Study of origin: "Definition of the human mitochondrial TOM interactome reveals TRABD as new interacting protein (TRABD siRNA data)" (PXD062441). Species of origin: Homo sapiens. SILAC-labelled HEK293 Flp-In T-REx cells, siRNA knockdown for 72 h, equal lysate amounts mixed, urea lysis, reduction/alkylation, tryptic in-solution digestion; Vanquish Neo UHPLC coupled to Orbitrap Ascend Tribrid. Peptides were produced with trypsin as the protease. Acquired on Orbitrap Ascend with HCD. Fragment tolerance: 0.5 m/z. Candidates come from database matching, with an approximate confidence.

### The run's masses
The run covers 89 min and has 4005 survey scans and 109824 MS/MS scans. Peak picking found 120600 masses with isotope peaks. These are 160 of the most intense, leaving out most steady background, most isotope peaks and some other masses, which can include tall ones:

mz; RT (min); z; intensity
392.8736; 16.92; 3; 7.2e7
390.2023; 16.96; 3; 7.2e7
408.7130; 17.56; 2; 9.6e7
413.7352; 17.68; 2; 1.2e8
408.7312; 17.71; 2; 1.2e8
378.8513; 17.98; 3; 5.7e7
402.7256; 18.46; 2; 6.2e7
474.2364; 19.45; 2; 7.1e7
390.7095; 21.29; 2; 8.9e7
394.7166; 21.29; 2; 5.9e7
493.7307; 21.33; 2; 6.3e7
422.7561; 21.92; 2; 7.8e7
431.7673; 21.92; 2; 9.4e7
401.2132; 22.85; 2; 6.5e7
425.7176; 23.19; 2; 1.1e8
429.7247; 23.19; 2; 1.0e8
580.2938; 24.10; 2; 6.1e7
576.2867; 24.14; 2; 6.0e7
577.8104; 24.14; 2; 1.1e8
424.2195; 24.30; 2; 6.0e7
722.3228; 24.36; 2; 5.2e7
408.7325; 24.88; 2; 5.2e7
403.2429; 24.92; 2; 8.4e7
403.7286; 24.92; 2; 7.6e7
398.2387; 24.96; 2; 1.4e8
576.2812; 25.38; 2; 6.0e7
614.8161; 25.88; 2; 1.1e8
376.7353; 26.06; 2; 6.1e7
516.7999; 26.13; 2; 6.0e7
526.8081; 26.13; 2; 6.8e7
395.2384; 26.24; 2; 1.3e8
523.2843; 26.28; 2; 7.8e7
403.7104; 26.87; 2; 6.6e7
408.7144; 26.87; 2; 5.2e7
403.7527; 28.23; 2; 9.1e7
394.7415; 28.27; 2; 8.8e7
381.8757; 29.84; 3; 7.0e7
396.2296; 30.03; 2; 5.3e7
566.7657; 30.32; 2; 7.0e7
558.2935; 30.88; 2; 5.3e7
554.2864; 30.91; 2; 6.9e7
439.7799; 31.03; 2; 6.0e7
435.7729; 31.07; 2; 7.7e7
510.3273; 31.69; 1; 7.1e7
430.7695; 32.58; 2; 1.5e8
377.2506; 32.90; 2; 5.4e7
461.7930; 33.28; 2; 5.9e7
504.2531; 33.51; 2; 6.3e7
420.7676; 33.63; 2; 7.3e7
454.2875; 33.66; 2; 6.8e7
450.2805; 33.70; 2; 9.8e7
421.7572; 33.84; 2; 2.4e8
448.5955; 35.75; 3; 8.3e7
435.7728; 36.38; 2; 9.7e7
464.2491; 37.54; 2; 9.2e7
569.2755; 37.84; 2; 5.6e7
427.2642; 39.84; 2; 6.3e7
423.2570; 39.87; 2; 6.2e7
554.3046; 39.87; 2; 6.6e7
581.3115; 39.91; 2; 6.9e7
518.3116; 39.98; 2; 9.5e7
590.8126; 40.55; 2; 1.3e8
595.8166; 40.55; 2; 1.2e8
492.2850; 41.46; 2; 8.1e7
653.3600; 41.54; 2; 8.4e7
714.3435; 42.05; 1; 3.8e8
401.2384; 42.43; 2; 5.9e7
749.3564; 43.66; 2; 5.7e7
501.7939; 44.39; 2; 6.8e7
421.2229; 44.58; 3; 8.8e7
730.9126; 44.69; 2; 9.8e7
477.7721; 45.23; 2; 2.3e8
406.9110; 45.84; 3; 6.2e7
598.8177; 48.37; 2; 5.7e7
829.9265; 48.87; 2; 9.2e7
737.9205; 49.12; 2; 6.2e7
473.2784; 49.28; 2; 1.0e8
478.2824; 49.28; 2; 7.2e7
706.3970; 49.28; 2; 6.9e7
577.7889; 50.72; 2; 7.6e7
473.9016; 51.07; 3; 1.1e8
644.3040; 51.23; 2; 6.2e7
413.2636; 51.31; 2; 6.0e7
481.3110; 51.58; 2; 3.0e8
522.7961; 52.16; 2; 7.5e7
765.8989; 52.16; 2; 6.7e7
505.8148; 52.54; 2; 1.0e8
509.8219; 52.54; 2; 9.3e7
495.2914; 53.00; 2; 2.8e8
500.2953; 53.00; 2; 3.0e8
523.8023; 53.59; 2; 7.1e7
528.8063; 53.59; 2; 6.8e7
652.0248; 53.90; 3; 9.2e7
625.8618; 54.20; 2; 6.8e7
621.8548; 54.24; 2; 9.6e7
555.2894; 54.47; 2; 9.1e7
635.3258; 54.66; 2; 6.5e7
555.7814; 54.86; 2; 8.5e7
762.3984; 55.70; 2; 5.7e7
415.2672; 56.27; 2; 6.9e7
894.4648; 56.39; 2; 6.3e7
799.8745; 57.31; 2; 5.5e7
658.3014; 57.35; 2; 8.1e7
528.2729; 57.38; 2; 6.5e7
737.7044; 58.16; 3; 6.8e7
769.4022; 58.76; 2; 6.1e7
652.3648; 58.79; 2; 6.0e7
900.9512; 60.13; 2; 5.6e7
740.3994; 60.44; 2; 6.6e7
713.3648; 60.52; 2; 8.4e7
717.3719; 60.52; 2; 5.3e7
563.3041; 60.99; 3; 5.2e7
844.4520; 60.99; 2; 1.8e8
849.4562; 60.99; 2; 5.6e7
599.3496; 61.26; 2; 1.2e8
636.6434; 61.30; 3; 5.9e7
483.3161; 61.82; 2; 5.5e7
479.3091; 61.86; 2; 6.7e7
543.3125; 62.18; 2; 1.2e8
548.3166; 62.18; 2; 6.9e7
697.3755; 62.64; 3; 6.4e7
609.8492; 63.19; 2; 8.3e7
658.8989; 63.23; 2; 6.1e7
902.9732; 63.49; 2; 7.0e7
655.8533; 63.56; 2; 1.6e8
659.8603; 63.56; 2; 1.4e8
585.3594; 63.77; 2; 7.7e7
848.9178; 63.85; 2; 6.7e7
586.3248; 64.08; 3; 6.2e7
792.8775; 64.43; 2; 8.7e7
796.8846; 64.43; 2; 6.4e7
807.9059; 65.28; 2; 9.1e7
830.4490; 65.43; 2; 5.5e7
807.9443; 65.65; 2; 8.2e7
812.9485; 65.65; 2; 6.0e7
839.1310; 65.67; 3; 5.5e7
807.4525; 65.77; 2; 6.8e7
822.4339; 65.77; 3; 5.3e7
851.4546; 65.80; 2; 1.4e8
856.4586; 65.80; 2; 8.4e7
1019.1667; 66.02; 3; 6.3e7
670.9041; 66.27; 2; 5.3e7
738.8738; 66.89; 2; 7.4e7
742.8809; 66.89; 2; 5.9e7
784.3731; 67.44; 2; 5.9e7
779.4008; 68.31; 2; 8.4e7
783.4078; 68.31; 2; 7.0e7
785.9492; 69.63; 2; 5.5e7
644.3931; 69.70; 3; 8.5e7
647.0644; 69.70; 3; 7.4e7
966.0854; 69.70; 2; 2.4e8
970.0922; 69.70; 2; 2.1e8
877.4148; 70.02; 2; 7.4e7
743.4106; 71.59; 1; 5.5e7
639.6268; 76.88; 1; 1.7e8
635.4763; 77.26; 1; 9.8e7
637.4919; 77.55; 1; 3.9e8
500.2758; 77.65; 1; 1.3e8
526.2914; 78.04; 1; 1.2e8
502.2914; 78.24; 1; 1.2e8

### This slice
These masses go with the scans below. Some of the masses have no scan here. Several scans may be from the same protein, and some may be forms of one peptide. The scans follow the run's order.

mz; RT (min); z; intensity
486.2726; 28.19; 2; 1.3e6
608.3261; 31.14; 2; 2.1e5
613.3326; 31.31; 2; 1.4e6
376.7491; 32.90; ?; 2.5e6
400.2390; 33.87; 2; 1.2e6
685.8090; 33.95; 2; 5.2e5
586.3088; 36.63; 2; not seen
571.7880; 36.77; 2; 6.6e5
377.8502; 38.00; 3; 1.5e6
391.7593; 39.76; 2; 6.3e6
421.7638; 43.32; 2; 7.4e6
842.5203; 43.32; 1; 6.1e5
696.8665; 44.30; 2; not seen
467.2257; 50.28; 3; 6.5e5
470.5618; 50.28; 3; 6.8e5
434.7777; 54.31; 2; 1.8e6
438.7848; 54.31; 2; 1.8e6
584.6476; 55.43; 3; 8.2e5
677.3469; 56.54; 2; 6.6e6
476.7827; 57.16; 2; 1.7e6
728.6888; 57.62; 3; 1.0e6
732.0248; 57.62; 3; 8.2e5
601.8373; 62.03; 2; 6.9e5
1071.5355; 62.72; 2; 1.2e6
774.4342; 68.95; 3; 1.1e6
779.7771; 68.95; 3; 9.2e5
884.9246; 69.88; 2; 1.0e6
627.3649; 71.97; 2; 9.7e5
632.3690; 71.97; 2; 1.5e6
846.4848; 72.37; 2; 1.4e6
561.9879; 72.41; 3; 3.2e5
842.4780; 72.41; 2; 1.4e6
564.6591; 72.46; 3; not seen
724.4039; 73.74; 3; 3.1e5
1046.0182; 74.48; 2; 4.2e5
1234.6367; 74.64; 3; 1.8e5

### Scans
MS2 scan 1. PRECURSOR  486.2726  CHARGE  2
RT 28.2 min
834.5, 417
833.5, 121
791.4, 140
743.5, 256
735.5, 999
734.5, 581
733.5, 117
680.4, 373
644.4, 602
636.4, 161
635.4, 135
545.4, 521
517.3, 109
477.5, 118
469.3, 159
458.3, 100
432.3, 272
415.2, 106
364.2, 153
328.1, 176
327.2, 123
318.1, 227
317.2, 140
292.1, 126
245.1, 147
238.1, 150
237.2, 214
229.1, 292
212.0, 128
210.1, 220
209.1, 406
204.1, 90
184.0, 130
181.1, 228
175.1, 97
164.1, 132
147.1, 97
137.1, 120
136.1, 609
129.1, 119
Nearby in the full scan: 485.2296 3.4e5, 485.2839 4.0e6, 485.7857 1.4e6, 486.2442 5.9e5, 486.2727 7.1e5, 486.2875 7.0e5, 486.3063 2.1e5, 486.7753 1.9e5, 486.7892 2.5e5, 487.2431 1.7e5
Annotation:
y2 +YK(+8) 318.1
y3 +N 432.3
y4 +I 545.4
y5 +V 644.4
y6 +V 743.5
b2 +NN 229.1
b3 +V 328.1
y3-17 415.2
b2-17 212.0
b6-18 636.4
precursor-18^2+ 477.5
imm(Y) 136.1
Potential peptides:
#1 NNVVINYK(+8) - secure, 99%

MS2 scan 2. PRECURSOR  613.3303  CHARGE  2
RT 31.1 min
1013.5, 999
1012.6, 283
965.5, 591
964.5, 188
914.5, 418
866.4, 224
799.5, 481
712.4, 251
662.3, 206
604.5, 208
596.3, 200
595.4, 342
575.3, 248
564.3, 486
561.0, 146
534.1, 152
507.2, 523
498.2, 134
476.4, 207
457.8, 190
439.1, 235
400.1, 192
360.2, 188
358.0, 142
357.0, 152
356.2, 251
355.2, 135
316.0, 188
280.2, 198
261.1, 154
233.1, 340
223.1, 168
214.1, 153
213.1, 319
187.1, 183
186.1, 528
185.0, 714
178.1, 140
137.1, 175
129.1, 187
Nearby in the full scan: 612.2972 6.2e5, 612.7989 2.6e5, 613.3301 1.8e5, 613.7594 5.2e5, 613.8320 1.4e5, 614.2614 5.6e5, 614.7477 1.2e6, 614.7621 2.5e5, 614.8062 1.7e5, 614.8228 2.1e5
Annotation:
y1 +R(+10) 185.0
y3 +QY 476.4
y4 +V 575.3
y5 +H 712.4
y6 +S 799.5
y7 +D 914.5
y7^2+ 457.8
y8 +V 1013.5
y8^2+ 507.2
b2 +LV 213.1
precursor-18^2+ 604.5
Potential peptides:
#1 LVVDSHVQYR(+10) - secure, 99%

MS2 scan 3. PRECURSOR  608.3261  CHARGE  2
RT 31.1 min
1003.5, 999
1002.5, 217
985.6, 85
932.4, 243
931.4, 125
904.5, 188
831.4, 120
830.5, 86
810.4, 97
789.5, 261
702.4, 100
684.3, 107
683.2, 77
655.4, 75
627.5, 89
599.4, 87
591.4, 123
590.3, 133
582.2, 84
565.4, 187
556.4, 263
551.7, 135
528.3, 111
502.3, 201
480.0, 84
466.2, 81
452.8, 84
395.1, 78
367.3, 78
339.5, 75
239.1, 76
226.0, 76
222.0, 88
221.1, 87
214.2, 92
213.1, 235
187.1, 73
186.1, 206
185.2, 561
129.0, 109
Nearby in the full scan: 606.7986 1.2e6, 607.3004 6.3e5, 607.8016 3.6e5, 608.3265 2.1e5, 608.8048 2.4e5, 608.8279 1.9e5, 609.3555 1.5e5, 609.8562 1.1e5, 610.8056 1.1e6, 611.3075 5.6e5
Against scan 2, the neutral mass is about 10.01 Da lighter. Recurring here: that scan's b2. Moved by the same mass: that scan's y3 to 466.2, y4 to 565.4, y5 to 702.4, y6 to 789.5, y7 to 904.5.
Annotation:
y3 +QYR 466.2
y4 +V 565.4
y5 +H 702.4
y6 +S 789.5
y6^2+ 395.1
y7 +D 904.5
y7^2+ 452.8
y8 +V 1003.5
y8^2+ 502.3
y9^2+ +V 551.7
b2 +LV 213.1
a2 185.2
precursor-18^2+ 599.4
Potential peptides:
#1 LVVDSHVQYR - secure, 99%

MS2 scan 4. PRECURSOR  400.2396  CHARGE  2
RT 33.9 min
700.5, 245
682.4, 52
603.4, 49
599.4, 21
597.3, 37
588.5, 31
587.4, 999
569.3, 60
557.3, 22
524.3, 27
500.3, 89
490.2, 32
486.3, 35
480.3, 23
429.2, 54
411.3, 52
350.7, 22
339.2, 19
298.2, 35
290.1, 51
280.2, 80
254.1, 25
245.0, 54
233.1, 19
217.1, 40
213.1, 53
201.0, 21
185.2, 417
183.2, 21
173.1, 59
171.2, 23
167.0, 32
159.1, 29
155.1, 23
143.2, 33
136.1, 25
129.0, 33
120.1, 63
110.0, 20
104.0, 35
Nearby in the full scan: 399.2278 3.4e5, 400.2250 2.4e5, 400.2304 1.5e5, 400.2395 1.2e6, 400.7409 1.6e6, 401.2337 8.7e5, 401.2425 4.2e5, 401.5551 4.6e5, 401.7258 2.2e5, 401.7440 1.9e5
Annotation:
y2 +IR(+10) 298.2
y3 +M 429.2
y4 +A 500.3
y5 +S 587.4
y6 +L 700.5
b2 +VL 213.1
y2-18 280.2
y3-18 411.3
y5-18 569.3
y6-18 682.4
b6-18 597.3
y1 or a2 185.2
imm(M) 104.0
y5 M+1 588.5
Potential peptides:
#1 VLSAMIR(+10) - secure, 99%

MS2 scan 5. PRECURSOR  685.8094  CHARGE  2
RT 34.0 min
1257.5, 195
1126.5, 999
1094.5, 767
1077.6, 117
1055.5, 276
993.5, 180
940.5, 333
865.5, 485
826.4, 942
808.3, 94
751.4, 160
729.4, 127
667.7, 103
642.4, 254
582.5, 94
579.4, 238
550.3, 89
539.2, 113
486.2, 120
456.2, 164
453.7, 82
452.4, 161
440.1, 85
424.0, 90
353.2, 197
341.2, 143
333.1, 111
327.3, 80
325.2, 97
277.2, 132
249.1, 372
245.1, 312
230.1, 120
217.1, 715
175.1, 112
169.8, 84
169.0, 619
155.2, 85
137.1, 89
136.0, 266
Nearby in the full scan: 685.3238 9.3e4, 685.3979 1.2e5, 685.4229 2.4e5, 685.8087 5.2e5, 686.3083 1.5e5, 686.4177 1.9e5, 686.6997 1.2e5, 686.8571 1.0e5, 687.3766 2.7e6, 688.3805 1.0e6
Annotation:
y1 +K(+8) 155.2
y3 +GE 341.2
y4 +D 456.2
y6 +SW 729.4
y7 +P 826.4
y8 +N 940.5
y9 +D 1055.5
y10 +A 1126.5
y11 +M 1257.5
b2 +IM 245.1
a2 217.1
y5 or b6 642.4
Potential peptides:
#1 IMADNPSWDGEK(+8) - secure, 99%

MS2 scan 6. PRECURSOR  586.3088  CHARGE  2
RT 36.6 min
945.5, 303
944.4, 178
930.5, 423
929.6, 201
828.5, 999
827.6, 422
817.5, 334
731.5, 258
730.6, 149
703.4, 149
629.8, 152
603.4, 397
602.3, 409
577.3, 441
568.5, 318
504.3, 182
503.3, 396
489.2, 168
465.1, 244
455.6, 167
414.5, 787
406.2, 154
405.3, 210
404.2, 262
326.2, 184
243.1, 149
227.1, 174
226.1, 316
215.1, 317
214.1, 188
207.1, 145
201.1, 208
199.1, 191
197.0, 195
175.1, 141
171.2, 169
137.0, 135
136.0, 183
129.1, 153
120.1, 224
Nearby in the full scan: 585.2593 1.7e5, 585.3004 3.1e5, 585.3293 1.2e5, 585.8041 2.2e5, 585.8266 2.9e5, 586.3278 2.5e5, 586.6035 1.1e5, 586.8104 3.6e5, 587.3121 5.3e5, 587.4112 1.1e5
Annotation:
y4 489.2
y5 +L 602.3
y6 +T 703.4
y7 +N 817.5
y8 +I 930.5
a2 214.1
precursor-18^2+ 577.3
Potential peptides:
#1 QLINTLC(cam)SGR(+10) - probable, 85%

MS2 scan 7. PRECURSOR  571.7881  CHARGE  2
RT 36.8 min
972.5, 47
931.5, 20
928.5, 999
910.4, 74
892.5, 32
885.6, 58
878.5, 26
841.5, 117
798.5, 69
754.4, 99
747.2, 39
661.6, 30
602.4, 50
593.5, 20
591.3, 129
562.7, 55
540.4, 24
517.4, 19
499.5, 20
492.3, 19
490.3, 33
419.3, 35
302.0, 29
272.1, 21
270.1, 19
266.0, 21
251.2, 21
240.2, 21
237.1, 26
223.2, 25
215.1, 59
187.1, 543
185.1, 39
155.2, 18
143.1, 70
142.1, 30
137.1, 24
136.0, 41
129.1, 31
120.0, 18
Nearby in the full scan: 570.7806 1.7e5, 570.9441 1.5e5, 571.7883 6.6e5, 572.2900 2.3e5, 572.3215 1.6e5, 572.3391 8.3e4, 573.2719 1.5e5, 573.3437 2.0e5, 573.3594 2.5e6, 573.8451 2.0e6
Annotation:
y1 +R(+10) 185.1
y2 +S 272.1
y3 +F 419.3
y4 +A 490.3
y5 +T 591.3
y6 +Y 754.4
y7 +S 841.5
y8 +S 928.5
b2 +TI 215.1
y8-18 910.4
a2 187.1
imm(Y) 136.0
Potential peptides:
#1 TISSYTAFSR(+10) - secure, 99%

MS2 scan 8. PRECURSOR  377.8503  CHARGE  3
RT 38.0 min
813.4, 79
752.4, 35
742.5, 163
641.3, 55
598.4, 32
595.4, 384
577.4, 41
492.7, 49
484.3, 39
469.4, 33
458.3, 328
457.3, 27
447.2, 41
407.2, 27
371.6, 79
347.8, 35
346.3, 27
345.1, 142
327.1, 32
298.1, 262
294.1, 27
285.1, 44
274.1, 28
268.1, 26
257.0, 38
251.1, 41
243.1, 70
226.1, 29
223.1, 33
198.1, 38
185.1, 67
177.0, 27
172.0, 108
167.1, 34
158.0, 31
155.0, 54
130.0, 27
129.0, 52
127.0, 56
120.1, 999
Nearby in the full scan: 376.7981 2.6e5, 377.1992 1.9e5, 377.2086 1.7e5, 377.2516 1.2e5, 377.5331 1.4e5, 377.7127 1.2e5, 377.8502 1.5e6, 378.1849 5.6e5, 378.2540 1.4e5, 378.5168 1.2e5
Annotation:
y1 +R(+10) 185.1
y2 +C(cam) 345.1
y3 +L 458.3
y4 +H 595.4
y4^2+ 298.1
y5 +F 742.5
y6 +A 813.4
y6^2+ 407.2
y2-18 327.1
a2 177.0
imm(F) 120.1
Potential peptides:
#1 FGNAFHLC(cam)R(+10) - secure, 99%

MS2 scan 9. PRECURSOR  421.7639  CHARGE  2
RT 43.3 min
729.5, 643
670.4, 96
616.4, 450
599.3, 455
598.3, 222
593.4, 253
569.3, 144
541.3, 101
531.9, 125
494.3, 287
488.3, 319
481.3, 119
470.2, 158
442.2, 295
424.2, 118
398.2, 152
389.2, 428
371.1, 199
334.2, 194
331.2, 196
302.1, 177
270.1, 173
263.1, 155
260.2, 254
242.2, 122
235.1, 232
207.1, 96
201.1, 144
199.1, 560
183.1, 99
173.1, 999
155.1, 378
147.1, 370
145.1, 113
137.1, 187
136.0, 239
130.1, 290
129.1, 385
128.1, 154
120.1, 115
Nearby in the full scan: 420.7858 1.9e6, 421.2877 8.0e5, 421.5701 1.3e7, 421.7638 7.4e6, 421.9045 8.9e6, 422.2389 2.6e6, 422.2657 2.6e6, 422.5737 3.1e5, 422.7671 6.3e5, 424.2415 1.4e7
Annotation:
y1 +K(+8) 155.1
y2 +F 302.1
y3 +S 389.2
y4 +V 488.3
y5 +Q 616.4
y6 +L 729.5
b5 541.3
y5-18 598.3
y5-17 599.3
b6-18 670.4
a2 199.1
imm(F) 120.1
Potential peptides:
#1 ILQVSFK(+8) - secure, 99%

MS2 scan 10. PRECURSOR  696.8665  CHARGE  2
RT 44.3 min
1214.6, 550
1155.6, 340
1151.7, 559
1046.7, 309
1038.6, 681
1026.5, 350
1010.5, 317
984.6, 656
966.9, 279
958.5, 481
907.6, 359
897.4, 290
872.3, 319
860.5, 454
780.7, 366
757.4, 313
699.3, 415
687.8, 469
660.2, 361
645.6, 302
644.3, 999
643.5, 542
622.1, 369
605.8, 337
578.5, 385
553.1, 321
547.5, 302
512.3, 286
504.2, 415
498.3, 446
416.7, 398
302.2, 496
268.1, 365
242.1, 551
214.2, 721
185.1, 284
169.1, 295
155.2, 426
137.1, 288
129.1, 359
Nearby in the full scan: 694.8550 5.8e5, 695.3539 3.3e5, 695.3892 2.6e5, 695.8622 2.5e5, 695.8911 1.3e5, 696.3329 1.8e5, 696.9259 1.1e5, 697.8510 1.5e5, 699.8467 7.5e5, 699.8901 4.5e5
Annotation:
y1 +K(+8) 155.2
y9 907.6
y10 +M 1038.6
y11 +L 1151.7
b2 +QI 242.1
b6 644.3
y1-18 137.1
a2 214.2
precursor-18^2+ 687.8
Potential peptides:
#1 QILMASGSTTFTK(+8) - secure, 98%

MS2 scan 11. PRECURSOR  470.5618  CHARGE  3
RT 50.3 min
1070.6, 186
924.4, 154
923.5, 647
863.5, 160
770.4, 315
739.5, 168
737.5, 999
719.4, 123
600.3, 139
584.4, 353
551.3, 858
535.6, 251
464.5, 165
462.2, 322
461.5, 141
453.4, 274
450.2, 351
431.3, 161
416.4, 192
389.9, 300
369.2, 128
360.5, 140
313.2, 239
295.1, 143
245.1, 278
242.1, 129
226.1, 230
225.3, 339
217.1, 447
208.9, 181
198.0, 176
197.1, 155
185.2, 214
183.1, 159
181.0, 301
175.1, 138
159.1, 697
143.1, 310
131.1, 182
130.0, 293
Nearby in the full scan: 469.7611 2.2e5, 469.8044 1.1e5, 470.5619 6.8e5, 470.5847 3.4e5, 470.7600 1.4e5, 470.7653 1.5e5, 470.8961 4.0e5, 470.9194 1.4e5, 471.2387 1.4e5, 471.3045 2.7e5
Annotation:
y1 +R(+10) 185.2
y2 +Q 313.2
y3 +H 450.2
y4 +T 551.3
y5 +W 737.5
y5^2+ 369.2
y6 +W 923.5
y6^2+ 462.2
y7 +F 1070.6
y7^2+ 535.6
y8^2+ +P 584.4
y8^3+ 389.9
y2-18 295.1
y5-18 719.4
y6-18^2+ 453.4
imm(W) 159.1
y6 M+1 924.4
Potential peptides:
#1 QNPFWWTHQR(+10) - secure, 99%

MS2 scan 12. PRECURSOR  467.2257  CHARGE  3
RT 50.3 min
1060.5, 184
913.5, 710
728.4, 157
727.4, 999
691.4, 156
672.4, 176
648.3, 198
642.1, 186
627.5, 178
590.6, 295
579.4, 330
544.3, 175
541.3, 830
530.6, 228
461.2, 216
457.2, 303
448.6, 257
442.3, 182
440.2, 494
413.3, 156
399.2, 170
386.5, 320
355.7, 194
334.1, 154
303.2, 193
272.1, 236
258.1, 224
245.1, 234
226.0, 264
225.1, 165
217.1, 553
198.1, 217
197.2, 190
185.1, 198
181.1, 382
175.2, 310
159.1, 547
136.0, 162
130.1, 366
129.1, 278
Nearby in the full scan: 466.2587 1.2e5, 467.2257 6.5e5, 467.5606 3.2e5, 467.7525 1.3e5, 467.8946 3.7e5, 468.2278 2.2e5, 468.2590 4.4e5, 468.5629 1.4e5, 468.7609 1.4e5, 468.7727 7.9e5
Compared with scan 11, the neutral mass is about 10.01 Da lighter. Shifted by that mass: that scan's y1 to 175.2, y2 to 303.2, y3 to 440.2, y4 to 541.3, y5 to 727.4.
Annotation:
y1 +R 175.2
y2 +Q 303.2
y3 +H 440.2
y4 +T 541.3
y5 +W 727.4
y6 +W 913.5
y6^2+ 457.2
y7 +F 1060.5
y7^2+ 530.6
y8^2+ +P 579.4
y8^3+ 386.5
y9-18^2+ 627.5
b2-18 225.1
b2-17 226.0
y5-17^2+ or y5-18^2+ 355.7
precursor-18^3+ 461.2
imm(W) 159.1
y5 M+1 728.4
Potential peptides:
#1 QNPFWWTHQR - secure, 99%

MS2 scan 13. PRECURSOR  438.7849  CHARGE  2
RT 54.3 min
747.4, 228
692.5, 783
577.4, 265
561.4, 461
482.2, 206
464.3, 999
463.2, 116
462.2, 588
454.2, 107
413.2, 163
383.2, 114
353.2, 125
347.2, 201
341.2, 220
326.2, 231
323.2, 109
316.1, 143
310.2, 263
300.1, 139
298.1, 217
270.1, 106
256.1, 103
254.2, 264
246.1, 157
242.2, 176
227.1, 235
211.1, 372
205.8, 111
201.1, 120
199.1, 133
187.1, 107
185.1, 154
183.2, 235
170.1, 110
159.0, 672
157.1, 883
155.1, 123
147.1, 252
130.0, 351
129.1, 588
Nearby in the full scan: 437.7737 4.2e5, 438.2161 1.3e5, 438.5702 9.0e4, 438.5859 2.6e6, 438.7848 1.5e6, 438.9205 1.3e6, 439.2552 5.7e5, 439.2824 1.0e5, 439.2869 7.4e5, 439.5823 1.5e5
Annotation:
y1 +K(+8) 155.1
y2 +V 254.2
y4 +PL 464.3
y5 +I 577.4
y6 +D 692.5
b2 +AL 185.1
b3 +D 300.1
b4 +I 413.2
a2 157.1
Potential peptides:
#1 ALDIPLVK(+8) - secure, 99%

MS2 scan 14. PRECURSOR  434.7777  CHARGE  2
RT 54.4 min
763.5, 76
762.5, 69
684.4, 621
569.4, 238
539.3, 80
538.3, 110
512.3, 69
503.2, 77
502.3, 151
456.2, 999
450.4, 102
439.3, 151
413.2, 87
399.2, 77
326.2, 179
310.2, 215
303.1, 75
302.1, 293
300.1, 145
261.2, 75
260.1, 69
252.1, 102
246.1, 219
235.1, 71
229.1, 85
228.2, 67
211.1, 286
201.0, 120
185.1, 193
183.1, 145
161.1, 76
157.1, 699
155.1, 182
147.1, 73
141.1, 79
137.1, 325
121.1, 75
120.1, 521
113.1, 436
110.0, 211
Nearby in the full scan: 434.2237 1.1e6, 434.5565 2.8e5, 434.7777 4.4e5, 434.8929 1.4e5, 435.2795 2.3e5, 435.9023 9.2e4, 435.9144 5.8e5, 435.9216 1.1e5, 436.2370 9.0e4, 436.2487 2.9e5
Compared with scan 13, the neutral mass is about 8.01 Da lighter. Shared peaks include scan 13's b2, b3 and b4. Moved by the same mass: scan 13's y1 to 147.1, y2 to 246.1, y4 to 456.2, y5 to 569.4, y6 to 684.4.
Annotation:
y1 +K 147.1
y2 +V 246.1
y4 +PL 456.2
y5 +I 569.4
y6 +D 684.4
y7^2+ +L 399.2
b2 +AL 185.1
b3 +D 300.1
b4 +I 413.2
y2-18 228.2
y4-17 439.3
a2 157.1
y2-17 or y4^2+ 229.1
Potential peptides:
#1 ALDIPLVK - secure, 99%

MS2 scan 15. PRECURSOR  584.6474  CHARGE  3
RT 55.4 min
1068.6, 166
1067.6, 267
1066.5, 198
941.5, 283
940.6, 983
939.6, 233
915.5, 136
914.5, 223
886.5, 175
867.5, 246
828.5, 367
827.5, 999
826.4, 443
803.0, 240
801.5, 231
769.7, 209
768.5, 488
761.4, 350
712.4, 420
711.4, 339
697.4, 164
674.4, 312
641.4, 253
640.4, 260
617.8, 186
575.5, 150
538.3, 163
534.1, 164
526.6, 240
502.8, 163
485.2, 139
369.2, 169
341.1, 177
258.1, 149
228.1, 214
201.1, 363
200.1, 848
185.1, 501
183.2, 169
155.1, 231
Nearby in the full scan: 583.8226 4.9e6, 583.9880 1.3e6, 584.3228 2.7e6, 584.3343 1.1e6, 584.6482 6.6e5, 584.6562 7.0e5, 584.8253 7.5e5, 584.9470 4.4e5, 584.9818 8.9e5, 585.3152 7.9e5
Annotation:
y1 +R(+10) 185.1
y7 697.4
y8 +A 768.5
y9 +V 867.5
y10^2+ +H 502.8
y12^2+ +TE 617.8
y13^2+ +L 674.4
y16^2+ +GTV 803.0
y5-17 538.3
b14-18^2+ 711.4
Potential peptides:
#1 FGTVLTEHVAAAELGAR(+10) - secure, 99%

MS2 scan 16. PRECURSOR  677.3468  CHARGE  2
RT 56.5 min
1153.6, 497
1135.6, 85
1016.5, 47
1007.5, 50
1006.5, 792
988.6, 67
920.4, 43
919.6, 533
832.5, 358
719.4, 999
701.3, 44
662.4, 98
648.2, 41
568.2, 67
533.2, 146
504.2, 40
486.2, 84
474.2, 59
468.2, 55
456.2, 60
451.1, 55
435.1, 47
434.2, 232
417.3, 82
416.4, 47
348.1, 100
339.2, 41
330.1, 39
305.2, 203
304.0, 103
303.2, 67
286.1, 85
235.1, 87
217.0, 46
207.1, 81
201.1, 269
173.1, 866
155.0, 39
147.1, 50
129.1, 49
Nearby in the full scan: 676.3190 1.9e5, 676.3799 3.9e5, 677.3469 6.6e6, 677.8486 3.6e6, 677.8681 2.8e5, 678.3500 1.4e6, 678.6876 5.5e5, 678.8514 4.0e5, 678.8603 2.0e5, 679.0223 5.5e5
Annotation:
y1 +K 147.1
y3 +SA 305.2
y4 +E 434.2
y5 +V 533.2
y6 +E 662.4
y7 +G 719.4
y8 +I 832.5
y9 +S 919.6
y10 +S 1006.5
y11 +F 1153.6
b2 +SL 201.1
b3 +F 348.1
y1-18 129.1
y7-18 701.3
y10-18 988.6
y11-18 1135.6
y11-18^2+ 568.2
b3-18 330.1
b4-18 417.3
b5-18 504.2
a2 173.1
y10 M+1 1007.5
Potential peptides:
#1 SLFSSIGEVESAK - secure, 99%

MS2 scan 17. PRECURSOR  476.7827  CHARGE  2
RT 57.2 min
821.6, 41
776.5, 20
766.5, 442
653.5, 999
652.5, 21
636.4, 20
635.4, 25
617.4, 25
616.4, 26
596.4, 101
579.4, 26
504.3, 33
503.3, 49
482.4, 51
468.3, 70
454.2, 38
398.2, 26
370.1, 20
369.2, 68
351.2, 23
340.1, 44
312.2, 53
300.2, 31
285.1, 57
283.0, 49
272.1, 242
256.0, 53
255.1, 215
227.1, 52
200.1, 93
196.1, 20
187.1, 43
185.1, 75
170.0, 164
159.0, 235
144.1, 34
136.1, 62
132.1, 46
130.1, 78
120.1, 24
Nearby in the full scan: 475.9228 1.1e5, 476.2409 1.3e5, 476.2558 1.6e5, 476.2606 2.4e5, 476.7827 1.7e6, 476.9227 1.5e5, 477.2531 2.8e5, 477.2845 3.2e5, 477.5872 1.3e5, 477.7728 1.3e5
Annotation:
y1 +R(+10) 185.1
y3 +LA 369.2
y4 +L 482.4
y5 +N 596.4
y6 +G 653.5
y7 +L 766.5
b2 +WL 300.2
y3-18 351.2
y5-17 579.4
y6-18 635.4
b4-17 454.2
a2 272.1
y3 M+1 370.1
Potential peptides:
#1 WLGNLLAR(+10) - secure, 99%

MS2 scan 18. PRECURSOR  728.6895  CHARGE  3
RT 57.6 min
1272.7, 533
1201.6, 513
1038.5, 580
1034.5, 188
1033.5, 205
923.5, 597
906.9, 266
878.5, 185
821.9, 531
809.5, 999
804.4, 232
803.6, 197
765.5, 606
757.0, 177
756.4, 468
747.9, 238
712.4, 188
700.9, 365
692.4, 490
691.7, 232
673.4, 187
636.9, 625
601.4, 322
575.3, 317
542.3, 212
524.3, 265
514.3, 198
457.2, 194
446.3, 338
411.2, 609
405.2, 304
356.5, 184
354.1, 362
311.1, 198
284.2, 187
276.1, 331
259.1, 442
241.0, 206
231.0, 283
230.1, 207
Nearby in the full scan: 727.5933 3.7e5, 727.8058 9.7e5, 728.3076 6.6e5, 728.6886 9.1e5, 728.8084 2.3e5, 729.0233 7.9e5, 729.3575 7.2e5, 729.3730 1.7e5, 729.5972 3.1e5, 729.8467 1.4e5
Annotation:
y4 446.3
y5 +E 575.3
y6 +H 712.4
y7 +P 809.5
y7^2+ 405.2
y8 +N 923.5
y9 +D 1038.5
y10 +Y 1201.6
y10^2+ 601.4
y11 +A 1272.7
y11^2+ 636.9
y12^2+ +Q 700.9
y13^2+ +E 765.5
y14^2+ +I 821.9
y15^2+ +L 878.5
y16^2+ +G 906.9
b2 +EE 259.1
b5 +LGL 542.3
b2-18 241.0
b4-18 411.2
b5-18 524.3
a2 231.0
a5 514.3
Potential peptides:
#1 EELGLIEQAYDNPHEALSR - secure, 99%

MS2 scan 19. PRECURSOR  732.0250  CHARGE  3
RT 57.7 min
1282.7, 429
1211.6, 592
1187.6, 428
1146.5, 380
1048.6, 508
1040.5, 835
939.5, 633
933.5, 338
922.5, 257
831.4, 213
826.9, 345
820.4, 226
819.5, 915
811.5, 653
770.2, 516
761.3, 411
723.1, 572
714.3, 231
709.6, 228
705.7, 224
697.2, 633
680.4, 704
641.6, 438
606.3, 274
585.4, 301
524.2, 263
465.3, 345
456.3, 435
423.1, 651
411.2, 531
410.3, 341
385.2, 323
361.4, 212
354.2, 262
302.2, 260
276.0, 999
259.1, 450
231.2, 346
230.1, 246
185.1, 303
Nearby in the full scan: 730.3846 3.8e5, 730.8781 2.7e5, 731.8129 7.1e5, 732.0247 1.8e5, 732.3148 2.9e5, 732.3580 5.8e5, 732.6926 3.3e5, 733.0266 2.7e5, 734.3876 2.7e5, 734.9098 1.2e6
Against scan 18, this peptide measures about 10.01 Da heavier. The peaks in common include that scan's b2. Shifted by that mass, divided by the ion's charge: that scan's y4 to 456.3, y5 to 585.4, y7 to 819.5, y7^2+ to 410.3, y8 to 933.5.
Annotation:
y1 +R(+10) 185.1
y3 +LS 385.2
y4 +A 456.3
y5 +E 585.4
y7 +PH 819.5
y7^2+ 410.3
y8 +N 933.5
y9 +D 1048.6
y10 +Y 1211.6
y10^2+ 606.3
y11 +A 1282.7
y11^2+ 641.6
y12^2+ +Q 705.7
y13^2+ +E 770.2
y14^2+ +I 826.9
b2 +EE 259.1
b10 1146.5
b3-18 354.2
b4-18 411.2
a2 231.2
y7 M+1 820.4
Potential peptides:
#1 EELGLIEQAYDNPHEALSR(+10) - secure, 99%

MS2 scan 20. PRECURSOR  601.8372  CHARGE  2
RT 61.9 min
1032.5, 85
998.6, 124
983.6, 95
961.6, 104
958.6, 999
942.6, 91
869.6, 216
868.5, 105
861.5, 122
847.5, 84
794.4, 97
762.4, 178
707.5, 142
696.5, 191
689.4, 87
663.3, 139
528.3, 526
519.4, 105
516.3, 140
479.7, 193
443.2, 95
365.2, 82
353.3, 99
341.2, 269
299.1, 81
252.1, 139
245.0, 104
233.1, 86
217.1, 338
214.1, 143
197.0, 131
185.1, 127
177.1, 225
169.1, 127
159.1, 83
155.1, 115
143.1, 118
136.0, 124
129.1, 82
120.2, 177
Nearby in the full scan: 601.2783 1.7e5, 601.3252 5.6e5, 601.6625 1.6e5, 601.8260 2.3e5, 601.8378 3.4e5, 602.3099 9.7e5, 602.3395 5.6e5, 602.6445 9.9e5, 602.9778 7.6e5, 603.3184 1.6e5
Annotation:
y1 +K(+8) 155.1
y2 +P 252.1
y3 +T 353.3
y4 +Y 516.3
y5 +F 663.3
y6 +V 762.4
y7 +V 861.5
y8 +P 958.6
y8^2+ 479.7
y9^2+ +P 528.3
b2 +FP 245.0
a2 217.1
imm(Y) 136.0
Potential peptides:
#1 FPPVVFYTPK(+8) - secure, 99%

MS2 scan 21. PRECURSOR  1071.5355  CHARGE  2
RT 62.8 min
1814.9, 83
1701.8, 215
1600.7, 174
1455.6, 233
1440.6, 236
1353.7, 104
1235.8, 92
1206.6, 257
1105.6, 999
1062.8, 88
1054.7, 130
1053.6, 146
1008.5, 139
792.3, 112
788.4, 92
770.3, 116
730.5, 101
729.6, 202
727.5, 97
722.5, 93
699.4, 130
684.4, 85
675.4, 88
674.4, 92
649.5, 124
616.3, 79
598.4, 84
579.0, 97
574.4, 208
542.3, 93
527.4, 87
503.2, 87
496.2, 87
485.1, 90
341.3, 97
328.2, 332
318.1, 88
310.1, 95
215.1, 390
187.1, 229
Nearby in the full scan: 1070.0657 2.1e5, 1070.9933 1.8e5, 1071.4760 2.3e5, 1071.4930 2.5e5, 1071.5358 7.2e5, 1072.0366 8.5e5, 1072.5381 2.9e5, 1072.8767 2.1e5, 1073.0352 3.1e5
Annotation:
y2 +YK(+8) 318.1
y9 1008.5
y10 +P 1105.6
y11 +T 1206.6
y12 +F 1353.7
y13 +S 1440.6
y14 +C(cam) 1600.7
y15 +T 1701.8
y16 +I 1814.9
b2 +TI 215.1
b3 +I 328.2
b5 +IT 542.3
b6-18 684.4
a2 187.1
a6 674.4
precursor-18^2+ 1062.8
Potential peptides:
#1 TIIITC(cam)SFTPGSC(cam)TLTAYK(+8) - secure, 99%

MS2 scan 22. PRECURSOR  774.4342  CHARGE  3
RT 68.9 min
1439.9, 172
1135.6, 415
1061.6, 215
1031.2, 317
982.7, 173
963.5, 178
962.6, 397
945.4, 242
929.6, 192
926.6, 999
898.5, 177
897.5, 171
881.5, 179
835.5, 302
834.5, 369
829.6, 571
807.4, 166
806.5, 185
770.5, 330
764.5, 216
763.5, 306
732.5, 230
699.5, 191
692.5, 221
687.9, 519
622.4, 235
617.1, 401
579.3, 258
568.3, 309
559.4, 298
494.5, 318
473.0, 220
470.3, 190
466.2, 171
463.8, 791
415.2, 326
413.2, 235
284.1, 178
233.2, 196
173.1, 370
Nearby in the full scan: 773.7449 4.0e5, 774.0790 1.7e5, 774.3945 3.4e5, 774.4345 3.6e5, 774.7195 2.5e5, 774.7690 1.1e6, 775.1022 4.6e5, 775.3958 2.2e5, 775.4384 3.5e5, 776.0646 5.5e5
Annotation:
y6 732.5
y7 +P 829.6
y7^2+ 415.2
y8 +P 926.6
y8^2+ 463.8
y10^2+ +TE 579.3
y13 +PAD 1439.9
y17^2+ 982.7
y18^2+ +P 1031.2
y18^3+ 687.9
b8-17 962.6
a2 233.2
b8-17 M+1 963.5
Potential peptides:
#1 LFPPWIKPADTEPPPLLVYK - probable, 90%

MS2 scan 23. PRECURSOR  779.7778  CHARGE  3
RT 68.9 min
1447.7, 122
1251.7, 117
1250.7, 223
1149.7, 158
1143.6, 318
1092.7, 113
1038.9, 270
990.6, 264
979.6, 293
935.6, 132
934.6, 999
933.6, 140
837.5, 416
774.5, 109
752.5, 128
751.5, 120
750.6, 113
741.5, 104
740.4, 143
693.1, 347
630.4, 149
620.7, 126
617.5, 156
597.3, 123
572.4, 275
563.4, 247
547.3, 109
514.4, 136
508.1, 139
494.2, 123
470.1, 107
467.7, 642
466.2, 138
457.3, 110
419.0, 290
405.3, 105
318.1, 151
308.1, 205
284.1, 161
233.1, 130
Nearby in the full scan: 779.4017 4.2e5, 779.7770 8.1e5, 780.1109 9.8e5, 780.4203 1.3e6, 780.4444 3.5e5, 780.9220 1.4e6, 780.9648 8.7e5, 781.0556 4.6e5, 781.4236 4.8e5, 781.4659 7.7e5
Compared with scan 22, the neutral mass is about 16.03 Da heavier. Moved by the same mass, divided by the ion's charge: that scan's y17^2+ to 990.6, y18^2+ to 1038.9, y18^3+ to 693.1.
Annotation:
y2 +YK(+8) 318.1
y6 740.4
y7 +P 837.5
y8 +P 934.6
y8^2+ 467.7
y13 1447.7
y17^2+ 990.6
y18^2+ +P 1038.9
y18^3+ 693.1
b8^2+ 494.2
a2 233.1
y8 M+1 935.6
Potential peptides:
#1 LFPPWIK(+8)PADTEPPPLLVYK(+8) - probable, 90%

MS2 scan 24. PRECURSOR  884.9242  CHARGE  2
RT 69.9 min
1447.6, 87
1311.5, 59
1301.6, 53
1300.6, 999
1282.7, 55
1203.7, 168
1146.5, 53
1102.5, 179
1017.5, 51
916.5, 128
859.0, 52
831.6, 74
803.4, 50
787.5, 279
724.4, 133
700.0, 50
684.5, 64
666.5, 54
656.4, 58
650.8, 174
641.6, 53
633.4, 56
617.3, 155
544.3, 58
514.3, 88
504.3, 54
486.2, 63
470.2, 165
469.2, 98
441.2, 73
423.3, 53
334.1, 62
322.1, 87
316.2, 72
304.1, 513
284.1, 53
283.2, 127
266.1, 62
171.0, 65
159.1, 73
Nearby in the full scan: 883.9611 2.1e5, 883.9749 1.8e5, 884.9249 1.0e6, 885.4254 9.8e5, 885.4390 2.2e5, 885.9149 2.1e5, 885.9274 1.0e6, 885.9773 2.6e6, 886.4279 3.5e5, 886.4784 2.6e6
Annotation:
y3 +WEK(+8) 470.2
y4 +F 617.3
y6 +GL 787.5
y7 +E 916.5
y8 +W 1102.5
y9 +T 1203.7
y10 +P 1300.6
y10^2+ 650.8
y11 +F 1447.6
y11^2+ 724.4
b3 +GTY 322.1
b4 +F 469.2
y2-18 266.1
y10-18 1282.7
b3-18 304.1
a4 441.2
y10 M+1 1301.6
Potential peptides:
#1 GTYFPTWEGLFWEK(+8) - secure, 99%

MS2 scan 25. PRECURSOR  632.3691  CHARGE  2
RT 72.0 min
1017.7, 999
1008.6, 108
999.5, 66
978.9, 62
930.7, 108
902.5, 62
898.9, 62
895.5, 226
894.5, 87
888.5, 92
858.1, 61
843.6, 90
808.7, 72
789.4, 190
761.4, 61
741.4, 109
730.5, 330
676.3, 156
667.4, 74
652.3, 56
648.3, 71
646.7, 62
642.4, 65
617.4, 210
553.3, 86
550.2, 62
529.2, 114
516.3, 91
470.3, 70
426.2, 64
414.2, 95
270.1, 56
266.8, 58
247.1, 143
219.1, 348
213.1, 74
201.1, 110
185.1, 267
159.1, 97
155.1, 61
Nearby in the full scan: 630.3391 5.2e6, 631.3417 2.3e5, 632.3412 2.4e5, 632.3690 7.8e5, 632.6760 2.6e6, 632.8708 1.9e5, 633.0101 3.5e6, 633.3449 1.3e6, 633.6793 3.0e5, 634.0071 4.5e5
Annotation:
y1 +R(+10) 185.1
y5 617.4
y6 +L 730.5
y7 +L 843.6
y8 +S 930.7
y9 +S 1017.7
b2 +FV 247.1
a2 219.1
y4 or b5-18 516.3
Potential peptides:
#1 FVSSLLTALFR(+10) - secure, 99%

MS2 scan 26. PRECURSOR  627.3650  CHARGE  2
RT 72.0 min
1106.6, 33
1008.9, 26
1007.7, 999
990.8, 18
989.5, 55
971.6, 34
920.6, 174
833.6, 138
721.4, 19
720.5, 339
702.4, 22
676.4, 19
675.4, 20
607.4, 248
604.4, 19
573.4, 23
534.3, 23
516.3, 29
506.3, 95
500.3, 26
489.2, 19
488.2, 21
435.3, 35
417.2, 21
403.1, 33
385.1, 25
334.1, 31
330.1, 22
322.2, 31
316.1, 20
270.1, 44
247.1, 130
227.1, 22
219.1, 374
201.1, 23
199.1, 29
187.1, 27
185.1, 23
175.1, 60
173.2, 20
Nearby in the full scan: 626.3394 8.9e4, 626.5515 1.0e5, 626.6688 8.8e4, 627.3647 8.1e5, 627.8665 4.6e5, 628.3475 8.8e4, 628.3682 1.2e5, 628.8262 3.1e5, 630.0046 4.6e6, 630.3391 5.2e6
Against scan 25, the neutral mass is about 10.01 Da lighter. The peaks in common include that scan's b2. Moved by the same mass: that scan's y1 to 175.1, y5 to 607.4, y6 to 720.5, y7 to 833.6, y8 to 920.6.
Annotation:
y1 +R 175.1
y2 +F 322.2
y3 +L 435.3
y4 +A 506.3
y5 +T 607.4
y6 +L 720.5
y7 +L 833.6
y8 +S 920.6
y9 +S 1007.7
y10 +V 1106.6
b2 +FV 247.1
b3 +S 334.1
b5 +SL 534.3
y6-18 702.4
y9-18 989.5
b3-18 316.1
b4-18 403.1
b5-18 516.3
a2 219.1
y6 M+1 721.4
y9 M+1 1008.9
Potential peptides:
#1 FVSSLLTALFR - secure, 99%

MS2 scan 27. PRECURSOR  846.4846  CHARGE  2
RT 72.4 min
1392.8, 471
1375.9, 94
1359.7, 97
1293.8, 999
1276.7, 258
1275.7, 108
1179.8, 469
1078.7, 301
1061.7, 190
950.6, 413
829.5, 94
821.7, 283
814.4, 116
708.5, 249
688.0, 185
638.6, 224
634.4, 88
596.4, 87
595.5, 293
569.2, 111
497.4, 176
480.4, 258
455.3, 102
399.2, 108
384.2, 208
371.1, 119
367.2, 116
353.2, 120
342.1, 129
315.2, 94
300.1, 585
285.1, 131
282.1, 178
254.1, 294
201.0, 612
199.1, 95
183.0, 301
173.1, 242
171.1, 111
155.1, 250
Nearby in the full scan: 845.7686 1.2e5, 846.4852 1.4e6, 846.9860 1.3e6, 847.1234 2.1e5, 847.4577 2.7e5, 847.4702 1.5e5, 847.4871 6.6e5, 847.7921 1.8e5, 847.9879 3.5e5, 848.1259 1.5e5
Annotation:
y1 +K(+8) 155.1
y2 +V 254.1
y3 +L 367.2
y4 +L 480.4
y5 +D 595.5
y6 +L 708.5
y7 +L 821.7
y8 +E 950.6
y9 +Q 1078.7
y10 +T 1179.8
y11 +N 1293.8
y12 +V 1392.8
b2 +EA 201.0
b3 +V 300.1
b4 +V 399.2
y9-17 1061.7
y11-18 1275.7
y11-17 1276.7
y11-18^2+ 638.6
y12-17 1375.9
y12-18^2+ 688.0
b2-18 183.0
b3-18 282.1
a2 173.1
y5 M+1 596.4
Potential peptides:
#1 EAVVNTQELLDLLVK(+8) - secure, 99%

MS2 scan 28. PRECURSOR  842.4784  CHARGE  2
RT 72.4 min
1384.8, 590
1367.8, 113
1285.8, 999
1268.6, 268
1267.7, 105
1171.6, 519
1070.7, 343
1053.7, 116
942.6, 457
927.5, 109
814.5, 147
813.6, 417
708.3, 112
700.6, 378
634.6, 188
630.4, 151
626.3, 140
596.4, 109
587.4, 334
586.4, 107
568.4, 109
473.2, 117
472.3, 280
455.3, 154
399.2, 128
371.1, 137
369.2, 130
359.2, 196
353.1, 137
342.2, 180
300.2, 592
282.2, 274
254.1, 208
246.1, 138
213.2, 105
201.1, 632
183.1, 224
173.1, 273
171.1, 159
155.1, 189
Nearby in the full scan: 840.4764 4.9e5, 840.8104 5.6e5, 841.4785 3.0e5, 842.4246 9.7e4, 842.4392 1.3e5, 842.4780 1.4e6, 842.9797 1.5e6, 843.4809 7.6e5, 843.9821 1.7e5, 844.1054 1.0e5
Against scan 27, this peptide measures about 8.01 Da lighter. The peaks in common include that scan's b2, b3 and b4. Shifted by that mass: scan 27's y2 to 246.1, y3 to 359.2, y4 to 472.3, y5 to 587.4, y6 to 700.6.
Annotation:
y2 +VK 246.1
y3 +L 359.2
y4 +L 472.3
y5 +D 587.4
y6 +L 700.6
y7 +L 813.6
y8 +E 942.6
y9 +Q 1070.7
y10 +T 1171.6
y11 +N 1285.8
y12 +V 1384.8
b2 +EA 201.1
b3 +V 300.2
b4 +V 399.2
y3-17 342.2
y4-17 455.3
y9-17 1053.7
y11-18 1267.7
y11-17 1268.6
y11-18^2+ 634.6
y12-17 1367.8
b2-18 183.1
b3-18 282.2
b6-18 596.4
a2 173.1
y10^2+ or a6 586.4
y4 M+1 473.2
y7 M+1 814.5
Potential peptides:
#1 EAVVNTQELLDLLVK - secure, 99%

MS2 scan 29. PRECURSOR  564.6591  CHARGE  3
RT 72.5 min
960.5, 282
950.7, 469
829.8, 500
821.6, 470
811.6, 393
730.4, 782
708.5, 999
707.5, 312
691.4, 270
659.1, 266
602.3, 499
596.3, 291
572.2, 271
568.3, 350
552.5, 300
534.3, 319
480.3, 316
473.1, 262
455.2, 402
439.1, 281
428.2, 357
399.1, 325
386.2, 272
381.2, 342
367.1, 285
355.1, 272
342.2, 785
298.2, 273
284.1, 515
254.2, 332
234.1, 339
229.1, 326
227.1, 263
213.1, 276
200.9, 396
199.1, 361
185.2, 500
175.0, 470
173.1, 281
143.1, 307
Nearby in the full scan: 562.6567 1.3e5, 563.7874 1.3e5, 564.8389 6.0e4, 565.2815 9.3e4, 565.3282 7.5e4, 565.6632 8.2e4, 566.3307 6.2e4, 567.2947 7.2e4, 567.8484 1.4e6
The same neutral mass as scan 27, at another charge and at about the same time. Recurring here: scan 27's b2, b4, y2, y3, y4, y6, y7 and y8.
Annotation:
y2 +VK(+8) 254.2
y3 +L 367.1
y4 +L 480.3
y5^2+ +D 298.2
y6 +L 708.5
y6^2+ 355.1
y7 +L 821.6
y8 +E 950.7
b2 +EA 200.9
b4 +VV 399.1
y6-17 691.4
b4-18 381.2
b6-18 596.3
a2 173.1
Potential peptides:
#1 EAVVNTQELLDLLVK(+8) - secure, 99%

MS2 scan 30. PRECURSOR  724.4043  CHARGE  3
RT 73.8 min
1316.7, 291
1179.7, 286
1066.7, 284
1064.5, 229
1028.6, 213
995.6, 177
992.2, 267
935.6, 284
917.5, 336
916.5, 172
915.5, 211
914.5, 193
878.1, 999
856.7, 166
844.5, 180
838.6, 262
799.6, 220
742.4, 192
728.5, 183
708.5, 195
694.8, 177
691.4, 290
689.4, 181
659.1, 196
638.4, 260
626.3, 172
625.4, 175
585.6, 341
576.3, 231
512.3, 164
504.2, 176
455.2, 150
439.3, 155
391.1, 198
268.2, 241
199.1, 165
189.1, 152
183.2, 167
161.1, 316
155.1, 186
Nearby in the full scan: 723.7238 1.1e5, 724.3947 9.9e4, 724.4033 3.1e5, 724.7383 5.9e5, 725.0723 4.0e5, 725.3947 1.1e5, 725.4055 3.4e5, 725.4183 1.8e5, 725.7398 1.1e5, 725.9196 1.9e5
Annotation:
y1 +K(+8) 155.1
y2 +I 268.2
y6 691.4
y7 +F 838.6
y9 +LD 1066.7
y10 +L 1179.7
y11 +H 1316.7
y11^2+ 659.1
y12^2+ +V 708.5
y15^2+ +PLE 878.1
y15^3+ 585.6
y17^2+ +LD 992.2
b2 +GM 189.1
y5-18 576.3
a2 161.1
y16^2+ or y8-18 935.6
Potential peptides:
#1 GMLDPLEVHLLDFPNIVIK(+8) - secure, 99%

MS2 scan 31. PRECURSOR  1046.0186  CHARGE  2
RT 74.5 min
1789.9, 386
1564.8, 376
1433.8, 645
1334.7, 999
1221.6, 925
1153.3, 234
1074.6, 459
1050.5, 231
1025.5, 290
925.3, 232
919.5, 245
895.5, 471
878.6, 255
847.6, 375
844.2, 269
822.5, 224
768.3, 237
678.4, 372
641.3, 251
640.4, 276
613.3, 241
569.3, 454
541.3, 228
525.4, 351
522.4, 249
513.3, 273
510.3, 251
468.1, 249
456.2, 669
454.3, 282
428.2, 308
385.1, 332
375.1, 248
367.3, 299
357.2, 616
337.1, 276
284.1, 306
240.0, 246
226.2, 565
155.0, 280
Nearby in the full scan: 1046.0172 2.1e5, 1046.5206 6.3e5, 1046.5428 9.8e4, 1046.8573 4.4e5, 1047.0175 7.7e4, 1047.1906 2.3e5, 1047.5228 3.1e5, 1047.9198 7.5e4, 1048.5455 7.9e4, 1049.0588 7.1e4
Annotation:
y3 +WLK(+8) 454.3
y4 +D 569.3
y8 1074.6
y9 +F 1221.6
y10 +L 1334.7
y11 +V 1433.8
y12 +M 1564.8
y14 +PQ 1789.9
y14^2+ 895.5
b3-18 284.1
b5-17 510.3
b6-18 640.4
b2-18 or y1 155.0
Potential peptides:
#1 ATEPQMVLFNLYDDWLK(+8) - secure, 99%

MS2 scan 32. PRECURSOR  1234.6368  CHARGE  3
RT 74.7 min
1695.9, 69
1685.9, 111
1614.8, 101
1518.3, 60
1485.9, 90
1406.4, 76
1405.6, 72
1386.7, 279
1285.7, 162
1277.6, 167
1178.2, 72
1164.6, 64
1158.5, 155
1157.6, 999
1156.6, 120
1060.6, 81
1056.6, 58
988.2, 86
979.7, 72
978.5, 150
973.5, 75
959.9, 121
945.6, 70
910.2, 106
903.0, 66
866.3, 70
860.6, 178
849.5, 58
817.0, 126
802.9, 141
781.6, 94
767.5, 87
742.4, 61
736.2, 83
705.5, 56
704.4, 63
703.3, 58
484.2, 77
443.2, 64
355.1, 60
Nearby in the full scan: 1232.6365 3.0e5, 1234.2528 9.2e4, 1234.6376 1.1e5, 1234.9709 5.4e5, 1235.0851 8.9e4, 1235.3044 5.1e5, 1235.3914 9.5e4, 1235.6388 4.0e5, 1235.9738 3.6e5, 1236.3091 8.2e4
Annotation:
y3 +LGR(+10) 355.1
y4 +E 484.2
y6 +GY 704.4
y9 +LGV 973.5
y10 +S 1060.6
y11 +P 1157.6
y12 +Q 1285.7
y13 +T 1386.7
y14 +V 1485.9
y15 +E 1614.8
y16 +A 1685.9
b6 736.2
b7 +L 849.5
b8 +E 978.5
b9 +W 1164.6
b10 +L 1277.6
b11 +Q 1405.6
b11^2+ 703.3
b12^2+ +Q 767.5
b13^2+ +A 802.9
b14^2+ +D 860.6
b15^2+ +V 910.2
b16^2+ +V 959.9
b8 M+1 979.7
b11 M+1 1406.4
Potential peptides:
#1 LIHEQDLEWLQQADVVVAEVTQPSLGVGYELGR(+10) - secure, 99%

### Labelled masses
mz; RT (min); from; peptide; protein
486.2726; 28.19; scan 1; NNVVINYK(+8); PRPF8
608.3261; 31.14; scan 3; LVVDSHVQYR; PRPF8
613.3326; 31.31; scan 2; LVVDSHVQYR(+10); PRPF8
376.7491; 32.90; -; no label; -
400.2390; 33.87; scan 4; VLSAMIR(+10); DNPH1
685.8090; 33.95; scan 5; IMADNPSWDGEK(+8); PRPF8
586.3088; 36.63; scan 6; QLINTLC(cam)SGR(+10); FANCI
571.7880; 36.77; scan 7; TISSYTAFSR(+10); PRPF8
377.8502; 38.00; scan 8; FGNAFHLC(cam)R(+10); PRPF8
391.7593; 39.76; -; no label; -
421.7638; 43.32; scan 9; ILQVSFK(+8); ELAVL1
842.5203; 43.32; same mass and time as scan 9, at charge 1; ILQVSFK(+8); ELAVL1
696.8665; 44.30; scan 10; QILMASGSTTFTK(+8); PRPF8
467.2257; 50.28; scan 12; QNPFWWTHQR; PRPF8
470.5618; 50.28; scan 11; QNPFWWTHQR(+10); PRPF8
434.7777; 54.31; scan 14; ALDIPLVK; PRPF8
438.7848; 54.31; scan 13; ALDIPLVK(+8); PRPF8
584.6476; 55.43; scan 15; FGTVLTEHVAAAELGAR(+10); DNPH1
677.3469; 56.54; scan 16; SLFSSIGEVESAK; ELAVL1
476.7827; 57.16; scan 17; WLGNLLAR(+10); PRPF8
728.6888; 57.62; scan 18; EELGLIEQAYDNPHEALSR; PRPF8
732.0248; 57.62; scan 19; EELGLIEQAYDNPHEALSR(+10); PRPF8
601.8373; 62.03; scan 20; FPPVVFYTPK(+8); PRPF8
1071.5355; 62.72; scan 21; TIIITC(cam)SFTPGSC(cam)TLTAYK(+8); PRPF8
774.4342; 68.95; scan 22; LFPPWIKPADTEPPPLLVYK; PRPF8
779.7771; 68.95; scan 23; LFPPWIK(+8)PADTEPPPLLVYK(+8); PRPF8
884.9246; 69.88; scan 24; GTYFPTWEGLFWEK(+8); PRPF8
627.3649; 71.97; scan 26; FVSSLLTALFR; FANCI
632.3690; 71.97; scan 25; FVSSLLTALFR(+10); FANCI
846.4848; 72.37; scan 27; EAVVNTQELLDLLVK(+8); PRPF8
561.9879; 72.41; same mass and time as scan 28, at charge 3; EAVVNTQELLDLLVK; PRPF8
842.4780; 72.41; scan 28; EAVVNTQELLDLLVK; PRPF8
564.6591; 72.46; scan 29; EAVVNTQELLDLLVK(+8); PRPF8
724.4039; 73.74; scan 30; GMLDPLEVHLLDFPNIVIK(+8); PRPF8
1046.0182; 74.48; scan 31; ATEPQMVLFNLYDDWLK(+8); PRPF8
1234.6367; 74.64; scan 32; LIHEQDLEWLQQADVVVAEVTQPSLGVGYELGR(+10); DNPH1

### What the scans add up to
- Scans 1, 2, 3, 5, 7, 8, 10, 11, 12, 13, 14, 17, 18, 19, 20, 21, 22, 23, 24, 27, 28, 29, 30 and 31: 17 peptides of Pre-mRNA-processing-splicing factor 8 (PRPF8, Q6P2Q9). These scans cover residues 421-428, 540-548, 556-565, 651-658, 862-880, 935-954, 1013-1020, 1246-1258, 1276-1290, 1311-1320, 1450-1459, 1492-1505, 1867-1885, 1909-1935 and 2199-2229 of its 2335 residues.
- Scans 4, 15 and 32: 3 peptides of 5-hydroxymethyl-dUMP N-hydrolase (DNPH1, O43598). These scans cover residues 49-65, 75-107 and 126-132 of its 174 residues.
- Scans 6, 25 and 26: 2 peptides of Fanconi anemia group I protein (FANCI, Q9NVI1). These scans cover residues 159-168 and 809-819 of its 1328 residues.
- Scans 9 and 16: 2 peptides of ELAV-like protein 1 (ELAVL1, Q15717). These scans cover residues 38-50 and 314-320 of its 326 residues.